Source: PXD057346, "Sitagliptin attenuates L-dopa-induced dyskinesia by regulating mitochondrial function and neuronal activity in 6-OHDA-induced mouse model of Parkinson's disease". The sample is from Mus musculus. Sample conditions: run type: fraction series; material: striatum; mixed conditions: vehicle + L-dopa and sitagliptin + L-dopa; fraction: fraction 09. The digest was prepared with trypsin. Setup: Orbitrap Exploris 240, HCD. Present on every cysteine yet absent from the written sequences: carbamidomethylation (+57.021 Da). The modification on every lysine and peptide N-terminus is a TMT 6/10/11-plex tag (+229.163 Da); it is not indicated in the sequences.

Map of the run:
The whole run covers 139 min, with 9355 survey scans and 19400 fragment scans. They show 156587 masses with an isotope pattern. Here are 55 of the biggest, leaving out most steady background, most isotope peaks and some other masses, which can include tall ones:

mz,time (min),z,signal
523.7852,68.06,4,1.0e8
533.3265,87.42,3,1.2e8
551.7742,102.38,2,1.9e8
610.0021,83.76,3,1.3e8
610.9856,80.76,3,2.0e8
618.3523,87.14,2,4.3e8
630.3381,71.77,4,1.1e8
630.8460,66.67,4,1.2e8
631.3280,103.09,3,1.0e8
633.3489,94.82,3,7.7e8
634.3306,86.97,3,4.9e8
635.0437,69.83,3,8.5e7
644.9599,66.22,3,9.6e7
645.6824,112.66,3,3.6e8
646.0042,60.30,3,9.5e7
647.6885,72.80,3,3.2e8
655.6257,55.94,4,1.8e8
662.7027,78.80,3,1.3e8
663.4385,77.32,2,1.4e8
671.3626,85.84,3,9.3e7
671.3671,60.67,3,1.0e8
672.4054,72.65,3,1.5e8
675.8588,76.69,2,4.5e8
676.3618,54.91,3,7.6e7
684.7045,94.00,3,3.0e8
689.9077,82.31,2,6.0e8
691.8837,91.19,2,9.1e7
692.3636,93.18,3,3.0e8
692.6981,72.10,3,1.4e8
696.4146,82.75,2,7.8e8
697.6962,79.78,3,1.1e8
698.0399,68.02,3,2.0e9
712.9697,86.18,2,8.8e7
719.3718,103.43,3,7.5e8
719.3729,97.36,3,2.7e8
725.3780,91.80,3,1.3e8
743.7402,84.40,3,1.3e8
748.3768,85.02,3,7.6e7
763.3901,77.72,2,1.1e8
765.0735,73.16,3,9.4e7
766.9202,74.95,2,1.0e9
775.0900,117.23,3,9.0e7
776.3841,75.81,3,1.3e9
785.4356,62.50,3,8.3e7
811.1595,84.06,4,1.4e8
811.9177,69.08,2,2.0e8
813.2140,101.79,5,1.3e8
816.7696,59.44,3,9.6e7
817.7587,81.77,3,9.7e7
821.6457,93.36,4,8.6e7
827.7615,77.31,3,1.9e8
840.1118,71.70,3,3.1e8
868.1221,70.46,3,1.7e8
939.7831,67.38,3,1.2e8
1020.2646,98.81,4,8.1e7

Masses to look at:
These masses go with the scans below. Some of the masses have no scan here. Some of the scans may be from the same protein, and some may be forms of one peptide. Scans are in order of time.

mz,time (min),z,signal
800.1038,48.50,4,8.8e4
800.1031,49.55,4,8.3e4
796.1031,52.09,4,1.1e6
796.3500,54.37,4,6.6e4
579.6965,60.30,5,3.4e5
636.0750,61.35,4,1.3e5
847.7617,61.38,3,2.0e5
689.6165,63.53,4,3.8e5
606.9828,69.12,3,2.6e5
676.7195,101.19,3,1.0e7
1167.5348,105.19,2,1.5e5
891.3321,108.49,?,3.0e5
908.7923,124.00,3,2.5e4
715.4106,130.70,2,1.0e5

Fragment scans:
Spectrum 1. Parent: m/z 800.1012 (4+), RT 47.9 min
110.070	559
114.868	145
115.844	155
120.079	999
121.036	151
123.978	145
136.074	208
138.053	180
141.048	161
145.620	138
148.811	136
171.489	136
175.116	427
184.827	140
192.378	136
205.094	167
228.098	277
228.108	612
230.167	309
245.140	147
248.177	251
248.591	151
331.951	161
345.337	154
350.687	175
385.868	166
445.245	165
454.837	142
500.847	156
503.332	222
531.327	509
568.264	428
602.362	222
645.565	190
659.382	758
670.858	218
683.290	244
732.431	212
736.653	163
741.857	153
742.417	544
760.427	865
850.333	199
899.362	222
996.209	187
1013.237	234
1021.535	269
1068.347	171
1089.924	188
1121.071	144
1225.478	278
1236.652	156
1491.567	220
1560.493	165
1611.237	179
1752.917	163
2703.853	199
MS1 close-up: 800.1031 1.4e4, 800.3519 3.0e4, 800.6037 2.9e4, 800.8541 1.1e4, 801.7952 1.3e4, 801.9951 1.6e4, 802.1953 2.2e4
Fragment assignments: 175.116 [y(1)], 568.264 [y(4)], 683.290 [y(5)], 899.362 [y(7)], 531.327 [b(3)], 602.362 [b(4)], 659.382 [b(5)], 760.427 [b(6)], 1021.535 [b(9)], 1225.478 [y(10)-CH4SO], 1491.567 [y(12)-CH4SO], 742.417 [b(6)-H2O], 503.332 [a(3)], 732.431 [a(6)], 205.094 [FG internal], 110.070 [immonium H], 120.079 [immonium F], 136.074 [immonium Y], 230.167 [tag ion]
Assignment: STLAGTFGGLQGDHAHEM[Oxidation]ENSEDTYER
Confidence: good, 90%

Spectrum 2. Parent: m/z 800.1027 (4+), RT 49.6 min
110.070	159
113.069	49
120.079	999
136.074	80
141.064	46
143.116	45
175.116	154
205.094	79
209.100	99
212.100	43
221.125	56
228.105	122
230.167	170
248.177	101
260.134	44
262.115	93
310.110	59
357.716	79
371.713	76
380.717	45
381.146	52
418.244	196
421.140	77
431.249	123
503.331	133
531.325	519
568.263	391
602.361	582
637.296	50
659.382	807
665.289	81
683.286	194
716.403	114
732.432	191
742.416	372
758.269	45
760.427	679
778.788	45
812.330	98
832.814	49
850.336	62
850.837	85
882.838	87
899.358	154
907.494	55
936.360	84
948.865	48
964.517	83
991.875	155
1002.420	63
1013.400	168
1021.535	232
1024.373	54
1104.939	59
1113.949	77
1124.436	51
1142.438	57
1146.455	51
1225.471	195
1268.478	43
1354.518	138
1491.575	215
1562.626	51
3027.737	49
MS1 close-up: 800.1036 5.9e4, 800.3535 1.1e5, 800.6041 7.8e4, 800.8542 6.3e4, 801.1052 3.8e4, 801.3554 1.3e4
The same precursor as scan 1, but 2 min later. Shared peaks include that scan's b(4), b(5), b(6), b(9), y(1), y(4), y(5) and y(7).
Fragment assignments: 175.116 [y(1)], 568.263 [y(4)], 683.286 [y(5)], 812.330 [y(6)], 899.358 [y(7)], 1013.400 [y(8)], 1142.438 [y(9)], 418.244 [b(2)], 531.325 [b(3)], 602.361 [b(4)], 659.382 [b(5)], 760.427 [b(6)], 907.494 [b(7)], 964.517 [b(8)], 1021.535 [b(9)], 1124.436 [y(9)-H2O], 1225.471 [y(10)-CH4SO], 1354.518 [y(11)-CH4SO], 1491.575 [y(12)-CH4SO], 742.416 [b(6)-H2O], 503.331 [a(3)], 732.432 [a(6)], 205.094 [FG internal], 209.100 [HA internal], 262.115 [FGG internal], 310.110 [GDH internal], 381.146 [GDHA internal], 110.070 [immonium H], 120.079 [immonium F], 136.074 [immonium Y], 230.167 [tag ion]
Assignment: STLAGTFGGLQGDHAHEM[Oxidation]ENSEDTYER
Confidence: firm, 99%

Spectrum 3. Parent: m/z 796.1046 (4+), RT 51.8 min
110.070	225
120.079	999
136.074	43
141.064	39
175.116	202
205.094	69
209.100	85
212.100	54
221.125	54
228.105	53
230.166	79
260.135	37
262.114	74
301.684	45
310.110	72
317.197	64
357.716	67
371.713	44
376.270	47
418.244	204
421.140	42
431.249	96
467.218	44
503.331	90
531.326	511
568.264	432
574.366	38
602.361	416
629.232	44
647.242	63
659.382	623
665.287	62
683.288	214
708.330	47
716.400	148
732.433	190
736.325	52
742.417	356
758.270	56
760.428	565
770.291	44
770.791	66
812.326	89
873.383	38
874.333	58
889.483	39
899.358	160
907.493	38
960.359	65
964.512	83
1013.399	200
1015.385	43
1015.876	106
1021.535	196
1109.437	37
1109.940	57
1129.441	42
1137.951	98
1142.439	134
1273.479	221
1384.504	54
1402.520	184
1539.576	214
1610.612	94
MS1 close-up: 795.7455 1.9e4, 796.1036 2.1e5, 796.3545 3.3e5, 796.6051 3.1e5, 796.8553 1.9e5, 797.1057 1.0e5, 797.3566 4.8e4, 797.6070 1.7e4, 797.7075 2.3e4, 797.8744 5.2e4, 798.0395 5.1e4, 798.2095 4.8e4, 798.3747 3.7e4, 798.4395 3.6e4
Against scan 1, the neutral mass is about 15.99 Da lighter. The peaks in common include that scan's b(4), b(5), b(6), b(9), y(1), y(4), y(5) and y(7).
Fragment assignments: 175.116 [y(1)], 467.218 [y(3)], 568.264 [y(4)], 683.288 [y(5)], 812.326 [y(6)], 899.358 [y(7)], 1013.399 [y(8)], 1142.439 [y(9)], 1273.479 [y(10)], 1402.520 [y(11)], 1539.576 [y(12)], 770.291 [y(12)++], 1610.612 [y(13)], 874.333 [y(14)++], 960.359 [y(16)++], 1109.437 [y(19)++], 1137.951 [y(20)++], 317.197 [b(1)], 418.244 [b(2)], 531.326 [b(3)], 602.361 [b(4)], 659.382 [b(5)], 760.428 [b(6)], 907.493 [b(7)], 964.512 [b(8)], 1021.535 [b(9)], 1384.504 [y(11)-H2O], 1015.385 [y(17)-H2O++], 1015.876 [y(17)-NH3++], 1129.441 [y(20)-NH3++], 742.417 [b(6)-H2O], 889.483 [b(7)-H2O], 503.331 [a(3)], 574.366 [a(4)], 732.433 [a(6)], 205.094 [FG internal], 209.100 [HA internal], 262.114 [FGG internal], 310.110 [GDH internal], 110.070 [immonium H], 120.079 [immonium F], 136.074 [immonium Y], 230.166 [tag ion], 770.791 [y(12)++ isotope], 1109.940 [y(19)++ isotope]
Assignment: STLAGTFGGLQGDHAHEMENSEDTYER
Confidence: firm, 99%

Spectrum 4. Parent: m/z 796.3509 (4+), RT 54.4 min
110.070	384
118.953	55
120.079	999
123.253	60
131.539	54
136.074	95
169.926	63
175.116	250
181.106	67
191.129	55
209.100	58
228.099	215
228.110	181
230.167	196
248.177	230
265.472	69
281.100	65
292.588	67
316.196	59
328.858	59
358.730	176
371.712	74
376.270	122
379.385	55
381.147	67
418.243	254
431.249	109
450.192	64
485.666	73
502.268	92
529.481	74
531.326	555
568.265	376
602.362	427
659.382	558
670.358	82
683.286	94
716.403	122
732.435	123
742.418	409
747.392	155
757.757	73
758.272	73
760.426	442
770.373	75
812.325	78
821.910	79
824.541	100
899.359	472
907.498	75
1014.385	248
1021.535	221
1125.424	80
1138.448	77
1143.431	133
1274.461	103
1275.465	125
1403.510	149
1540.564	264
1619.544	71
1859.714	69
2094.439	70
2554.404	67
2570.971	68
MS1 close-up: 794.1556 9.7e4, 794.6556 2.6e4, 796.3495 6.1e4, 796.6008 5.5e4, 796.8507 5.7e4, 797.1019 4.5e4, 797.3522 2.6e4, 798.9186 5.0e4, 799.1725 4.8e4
Relative to scan 3, the neutral mass is about 0.99 Da heavier. The peaks in common include that scan's b(6), b(7), b(9), y(1), y(4), y(5), y(6) and y(7). Moved by the same mass: scan 3's y(8) to 1014.385, y(9) to 1143.431, y(10) to 1274.461, y(11) to 1403.510, y(12) to 1540.564.
Fragment assignments: 175.116 [y(1)], 568.265 [y(4)], 683.286 [y(5)], 812.325 [y(6)], 899.359 [y(7)], 1014.385 [y(8)], 1143.431 [y(9)], 1274.461 [y(10)], 1403.510 [y(11)], 1540.564 [y(12)], 1138.448 [y(20)++], 418.243 [b(2)], 531.326 [b(3)], 602.362 [b(4)], 659.382 [b(5)], 760.426 [b(6)], 907.498 [b(7)], 1021.535 [b(9)], 821.910 [b(15)++], 1125.424 [y(9)-H2O], 742.418 [b(6)-H2O], 732.435 [a(6)], 181.106 [HA-CO internal], 209.100 [HA internal], 381.147 [GDHA internal], 110.070 [immonium H], 120.079 [immonium F], 136.074 [immonium Y], 230.167 [tag ion], 1275.465 [y(10) isotope]
Assignment: STLAGTFGGLQGDHAHEMEN[Deamidated]SEDTYER
Confidence: firm, 99%

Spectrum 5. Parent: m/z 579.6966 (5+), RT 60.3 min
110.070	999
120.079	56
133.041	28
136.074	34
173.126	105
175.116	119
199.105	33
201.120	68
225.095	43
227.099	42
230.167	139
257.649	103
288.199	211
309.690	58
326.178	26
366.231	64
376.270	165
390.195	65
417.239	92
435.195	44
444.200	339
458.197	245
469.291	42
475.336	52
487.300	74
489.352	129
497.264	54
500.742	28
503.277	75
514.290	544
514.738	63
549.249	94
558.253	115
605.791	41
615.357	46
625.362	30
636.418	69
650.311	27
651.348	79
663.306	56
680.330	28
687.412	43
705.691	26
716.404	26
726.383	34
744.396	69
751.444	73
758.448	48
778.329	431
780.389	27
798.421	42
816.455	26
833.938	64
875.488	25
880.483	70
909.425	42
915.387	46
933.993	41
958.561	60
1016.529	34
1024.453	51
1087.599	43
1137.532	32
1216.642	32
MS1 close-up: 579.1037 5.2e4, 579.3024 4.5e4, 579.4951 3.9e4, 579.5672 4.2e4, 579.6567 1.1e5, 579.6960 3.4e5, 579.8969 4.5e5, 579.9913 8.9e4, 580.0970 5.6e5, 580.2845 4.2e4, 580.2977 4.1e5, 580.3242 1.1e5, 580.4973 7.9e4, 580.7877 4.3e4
Fragment assignments: 175.116 [y(1)], 288.199 [y(2)], 417.239 [y(3)], 514.290 [y(4)], 257.649 [y(4)++], 651.348 [y(5)], 326.178 [y(5)++], 780.389 [y(6)], 909.425 [y(7)], 1024.453 [y(8)], 1137.532 [y(9)], 798.421 [y(11)++], 833.938 [y(12)++], 933.993 [y(14)++], 390.195 [b(1)], 503.277 [b(2)], 663.306 [b(3)], 778.329 [b(4)], 915.387 [b(5)], 458.197 [b(5)++], 514.738 [b(6)++], 558.253 [b(7)++], 650.311 [b(9)++], 705.691 [b(14)+++], 497.264 [y(4)-NH3], 549.249 [b(7)-H2O++], 605.791 [b(8)-H2O++], 173.126 [LS-CO internal], 199.105 [PE-CO internal], 201.120 [LS internal], 227.099 [PE internal], 687.412 [TKLD internal], 110.070 [immonium H], 133.041 [immonium C(cam)], 230.167 [tag ion]
Assignment: CICN[Deamidated]HLSLATKLDEEHPELR
Confidence: firm, 99%

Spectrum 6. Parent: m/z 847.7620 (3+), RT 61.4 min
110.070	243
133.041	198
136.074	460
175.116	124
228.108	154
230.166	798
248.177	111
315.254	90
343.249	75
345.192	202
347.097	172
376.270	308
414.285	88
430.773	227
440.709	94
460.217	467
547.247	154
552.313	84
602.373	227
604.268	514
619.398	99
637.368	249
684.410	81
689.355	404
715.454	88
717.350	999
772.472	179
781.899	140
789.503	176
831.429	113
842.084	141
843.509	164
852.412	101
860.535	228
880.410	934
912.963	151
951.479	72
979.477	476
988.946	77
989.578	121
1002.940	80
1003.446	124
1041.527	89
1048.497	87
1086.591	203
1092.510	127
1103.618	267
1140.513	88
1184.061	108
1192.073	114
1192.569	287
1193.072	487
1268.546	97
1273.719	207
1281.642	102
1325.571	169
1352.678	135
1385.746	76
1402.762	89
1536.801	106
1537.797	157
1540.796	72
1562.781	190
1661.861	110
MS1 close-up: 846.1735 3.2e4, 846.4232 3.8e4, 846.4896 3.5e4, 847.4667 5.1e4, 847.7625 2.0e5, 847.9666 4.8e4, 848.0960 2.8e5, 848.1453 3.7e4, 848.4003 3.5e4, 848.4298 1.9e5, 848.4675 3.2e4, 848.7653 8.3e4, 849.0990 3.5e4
Fragment assignments: 376.270 [y(1)], 619.398 [y(3)], 789.503 [y(5)], 860.535 [y(6)], 430.773 [y(6)++], 989.578 [y(7)], 1103.618 [y(8)], 552.313 [y(8)++], 1273.719 [y(10)], 637.368 [y(10)++], 1402.762 [y(11)], 1562.781 [y(12)], 781.899 [y(12)++], 1661.861 [y(13)], 831.429 [y(13)++], 912.963 [y(14)++], 1041.527 [y(17)++], 345.192 [b(1)], 460.217 [b(2)], 547.247 [b(3)], 604.268 [b(4)], 717.350 [b(5)], 880.410 [b(6)], 979.477 [b(7)], 1268.546 [b(9)], 1325.571 [b(10)], 602.373 [y(3)-NH3], 715.454 [y(4)-NH3], 772.472 [y(5)-NH3], 843.509 [y(6)-NH3], 1086.591 [y(8)-NH3], 1385.746 [y(11)-NH3], 689.355 [a(5)], 852.412 [a(6)], 951.479 [a(7)], 842.084 [precursor-NH3+++], 347.097 [CEG internal], 133.041 [immonium C(cam)], 136.074 [immonium Y], 230.166 [tag ion]
Assignment: DDSGIYVCEGINEAGISRK
Confidence: firm, 99%

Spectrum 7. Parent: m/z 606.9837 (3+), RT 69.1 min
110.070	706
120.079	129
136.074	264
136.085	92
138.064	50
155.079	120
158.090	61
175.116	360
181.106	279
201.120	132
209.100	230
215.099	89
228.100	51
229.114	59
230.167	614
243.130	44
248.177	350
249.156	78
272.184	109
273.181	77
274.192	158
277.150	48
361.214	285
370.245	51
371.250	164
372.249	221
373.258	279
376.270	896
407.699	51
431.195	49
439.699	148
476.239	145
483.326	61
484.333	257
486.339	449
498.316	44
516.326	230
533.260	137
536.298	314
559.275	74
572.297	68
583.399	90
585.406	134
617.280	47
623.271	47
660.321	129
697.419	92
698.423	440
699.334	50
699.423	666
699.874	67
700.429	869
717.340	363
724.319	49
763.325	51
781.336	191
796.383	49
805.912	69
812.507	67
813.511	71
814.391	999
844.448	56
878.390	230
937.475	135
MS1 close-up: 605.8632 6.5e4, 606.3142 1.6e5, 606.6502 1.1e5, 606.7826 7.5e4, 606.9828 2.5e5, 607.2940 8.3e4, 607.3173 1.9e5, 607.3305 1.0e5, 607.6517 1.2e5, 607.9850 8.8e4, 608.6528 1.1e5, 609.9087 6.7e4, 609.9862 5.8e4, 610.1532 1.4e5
Fragment assignments: 175.116 [y(1)], 361.214 [y(3)], 476.239 [y(4)], 623.271 [y(5)], 724.319 [y(6)], 781.336 [y(7)], 878.390 [y(8)], 439.699 [y(8)++], 158.090 [y(1)-NH3], 559.275 [y(5)-CH4SO], 660.321 [y(6)-CH4SO], 717.340 [y(7)-CH4SO], 763.325 [y(7)-H2O], 814.391 [y(8)-CH4SO], 407.699 [y(8)-CH4SO++], 230.167 [tag ion]
Assignment: AALVDLEPGTM[Oxidation]DSVR
Confidence: good, 90%

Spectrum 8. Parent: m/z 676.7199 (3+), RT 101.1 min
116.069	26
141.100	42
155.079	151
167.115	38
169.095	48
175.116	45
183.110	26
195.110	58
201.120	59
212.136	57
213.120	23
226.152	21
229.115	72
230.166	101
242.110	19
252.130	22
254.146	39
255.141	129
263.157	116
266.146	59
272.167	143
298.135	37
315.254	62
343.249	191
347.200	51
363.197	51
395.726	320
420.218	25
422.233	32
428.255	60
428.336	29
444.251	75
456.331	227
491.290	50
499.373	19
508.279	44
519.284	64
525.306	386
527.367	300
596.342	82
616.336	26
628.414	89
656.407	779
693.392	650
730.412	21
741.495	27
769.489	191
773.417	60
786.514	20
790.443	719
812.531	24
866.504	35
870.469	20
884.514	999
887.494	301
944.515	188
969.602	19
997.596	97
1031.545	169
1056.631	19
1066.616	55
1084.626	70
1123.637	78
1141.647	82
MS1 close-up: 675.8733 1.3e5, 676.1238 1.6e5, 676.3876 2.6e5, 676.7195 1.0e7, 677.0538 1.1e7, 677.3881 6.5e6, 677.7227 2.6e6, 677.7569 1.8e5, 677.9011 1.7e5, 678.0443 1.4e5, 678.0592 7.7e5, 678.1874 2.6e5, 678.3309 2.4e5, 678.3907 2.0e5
Fragment assignments: 175.116 [y(1)], 272.167 [y(2)], 428.255 [y(4)], 525.306 [y(5)], 263.157 [y(5)++], 596.342 [y(6)], 693.392 [y(7)], 347.200 [y(7)++], 790.443 [y(8)], 395.726 [y(8)++], 887.494 [y(9)], 444.251 [y(9)++], 944.515 [y(10)], 1031.545 [y(11)], 343.249 [b(1)], 456.331 [b(2)], 527.367 [b(3)], 656.407 [b(4)], 769.489 [b(5)], 884.514 [b(6)], 997.596 [b(7)], 1084.626 [b(8)], 1141.647 [b(9)], 255.141 [y(2)-NH3], 508.279 [y(5)-NH3], 773.417 [y(8)-NH3], 870.469 [y(9)-NH3], 866.504 [b(6)-H2O], 1066.616 [b(8)-H2O], 1123.637 [b(9)-H2O], 315.254 [a(1)], 428.336 [a(2)], 499.373 [a(3)], 628.414 [a(4)], 741.495 [a(5)], 969.602 [a(7)], 1056.631 [a(8)], 141.100 [PA-CO internal], 155.079 [GP internal], 167.115 [PP-CO internal], 169.095 [PA internal], 183.110 [LS-H2O internal], 195.110 [PP internal], 201.120 [LS internal], 229.115 [LD internal], 242.110 [SGP internal], 252.130 [GPP internal], 254.146 [PGV internal], 266.146 [PPA internal], 363.197 [PPPA internal], 420.218 [PPAPG internal], 422.233 [PAPGV internal], 519.284 [PPAPGV internal], 230.166 [tag ion]
Assignment: LLAELDLSGPPPAPGVPR
Confidence: firm, 99%

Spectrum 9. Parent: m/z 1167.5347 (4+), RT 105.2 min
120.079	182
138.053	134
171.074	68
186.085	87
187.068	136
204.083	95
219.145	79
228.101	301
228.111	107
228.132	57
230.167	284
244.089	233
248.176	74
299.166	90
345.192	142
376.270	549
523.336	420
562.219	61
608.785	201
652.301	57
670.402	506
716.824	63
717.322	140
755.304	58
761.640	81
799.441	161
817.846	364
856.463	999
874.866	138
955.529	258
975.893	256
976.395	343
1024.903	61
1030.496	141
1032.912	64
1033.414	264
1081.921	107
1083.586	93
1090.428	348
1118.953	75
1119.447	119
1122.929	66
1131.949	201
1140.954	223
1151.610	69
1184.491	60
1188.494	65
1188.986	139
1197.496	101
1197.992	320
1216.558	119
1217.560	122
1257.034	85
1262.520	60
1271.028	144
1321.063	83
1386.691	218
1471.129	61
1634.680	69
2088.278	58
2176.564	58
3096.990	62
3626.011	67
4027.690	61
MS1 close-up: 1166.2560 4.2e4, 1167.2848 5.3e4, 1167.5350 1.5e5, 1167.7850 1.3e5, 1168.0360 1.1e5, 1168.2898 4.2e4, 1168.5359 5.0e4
Fragment assignments: 376.270 [y(1)], 523.336 [y(2)], 670.402 [y(3)], 799.441 [y(4)], 856.463 [y(5)], 955.529 [y(6)], 1083.586 [y(7)], 1386.691 [y(10)], 345.192 [b(1)], 1030.496 [b(7)], 1216.558 [b(9)], 608.785 [b(9)++], 652.301 [b(10)++], 716.824 [b(11)++], 1634.680 [b(13)], 817.846 [b(13)++], 874.866 [b(14)++], 975.893 [b(16)++], 1033.414 [b(17)++], 1090.428 [b(18)++], 1140.954 [b(19)++], 1197.496 [b(20)++], 1271.028 [b(21)++], 1024.903 [b(17)-NH3++], 1081.921 [b(18)-NH3++], 1131.949 [b(19)-H2O++], 1188.494 [b(20)-H2O++], 1188.986 [b(20)-NH3++], 1262.520 [b(21)-NH3++], 186.085 [QG internal], 187.068 [DA internal], 228.132 [VQ internal], 244.089 [DQ internal], 299.166 [QGL internal], 120.079 [immonium F], 230.167 [tag ion], 717.322 [b(11)++ isotope], 976.395 [b(16)++ isotope], 1197.992 [b(20)++ isotope], 1217.560 [b(9) isotope]
Assignment: DYGPRPDADSESDNSDN[Deamidated]NTIFVQGLGEGVSTDQVGEFFK with an M+1 precursor
Confidence: good, 90%

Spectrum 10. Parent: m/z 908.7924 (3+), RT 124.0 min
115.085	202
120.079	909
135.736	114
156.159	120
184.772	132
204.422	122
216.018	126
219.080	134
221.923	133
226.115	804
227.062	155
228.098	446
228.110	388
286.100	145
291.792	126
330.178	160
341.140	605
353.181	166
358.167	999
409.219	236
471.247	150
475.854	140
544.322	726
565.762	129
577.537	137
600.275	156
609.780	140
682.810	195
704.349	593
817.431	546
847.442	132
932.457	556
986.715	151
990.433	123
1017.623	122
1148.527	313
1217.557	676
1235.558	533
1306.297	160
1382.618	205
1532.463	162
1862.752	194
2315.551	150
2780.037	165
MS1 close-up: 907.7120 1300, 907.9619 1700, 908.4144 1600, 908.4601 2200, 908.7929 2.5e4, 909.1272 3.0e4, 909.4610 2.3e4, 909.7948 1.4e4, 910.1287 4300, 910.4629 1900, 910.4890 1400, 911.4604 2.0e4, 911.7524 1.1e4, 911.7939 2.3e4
Fragment assignments: 358.167 [y(3)], 471.247 [y(4)], 544.322 [b(4)], 704.349 [b(5)], 817.431 [b(6)], 932.457 [b(7)], 1148.527 [b(9)], 1235.558 [b(10)], 1382.618 [b(11)], 341.140 [y(3)-NH3], 1217.557 [b(10)-H2O], 226.115 [PQ internal], 120.079 [immonium F]
Assignment: ASGVCIDSESFLTTASIVSVLPQN
Confidence: good, 90%

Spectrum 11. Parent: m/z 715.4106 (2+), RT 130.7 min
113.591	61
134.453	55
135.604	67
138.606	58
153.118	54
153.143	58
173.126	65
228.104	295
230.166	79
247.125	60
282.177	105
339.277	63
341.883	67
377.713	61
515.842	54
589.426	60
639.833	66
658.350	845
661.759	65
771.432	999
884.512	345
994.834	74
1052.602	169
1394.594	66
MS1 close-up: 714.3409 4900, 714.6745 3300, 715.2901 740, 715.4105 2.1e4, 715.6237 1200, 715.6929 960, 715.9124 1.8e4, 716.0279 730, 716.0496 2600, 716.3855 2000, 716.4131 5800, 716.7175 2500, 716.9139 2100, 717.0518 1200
Fragment assignments: no assignments
Assignment: no peptide assigned

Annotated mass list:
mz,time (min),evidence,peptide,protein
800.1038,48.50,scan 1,STLAGTFGGLQGDHAHEM[Oxidation]ENSEDTYER,Rem2
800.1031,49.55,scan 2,STLAGTFGGLQGDHAHEM[Oxidation]ENSEDTYER,Rem2
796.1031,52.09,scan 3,STLAGTFGGLQGDHAHEMENSEDTYER,Rem2
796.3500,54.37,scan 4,STLAGTFGGLQGDHAHEMEN[Deamidated]SEDTYER,Rem2
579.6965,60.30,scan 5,CICN[Deamidated]HLSLATKLDEEHPELR,Scrn1
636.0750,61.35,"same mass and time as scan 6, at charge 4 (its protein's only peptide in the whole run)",DDSGIYVCEGINEAGISRK,Vcam1 (rests on one peptide)
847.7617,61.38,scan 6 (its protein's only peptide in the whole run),DDSGIYVCEGINEAGISRK,Vcam1 (rests on one peptide)
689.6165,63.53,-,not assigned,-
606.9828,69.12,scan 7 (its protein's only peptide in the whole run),AALVDLEPGTM[Oxidation]DSVR,Tubb6 (rests on one peptide)
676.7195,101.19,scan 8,LLAELDLSGPPPAPGVPR,Rem2
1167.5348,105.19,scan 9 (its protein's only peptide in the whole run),DYGPRPDADSESDNSDN[Deamidated]NTIFVQGLGEGVSTDQVGEFFK with an M+1 precursor,Taf15 (rests on one peptide)
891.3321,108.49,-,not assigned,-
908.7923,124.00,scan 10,ASGVCIDSESFLTTASIVSVLPQN,Scrn1
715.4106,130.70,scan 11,not assigned,-

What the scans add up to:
- Scans 1, 2, 3, 4 and 8: 2 peptides of GTP-binding protein REM 2 (Rem2, Q8VEL9). These scans cover residues 48-65 and 129-155 of its 341 residues.
- Scans 5 and 10: 2 peptides of Secernin-1 (Scrn1, Q9CZC8). These scans cover residues 186-205 and 262-285 of its 414 residues.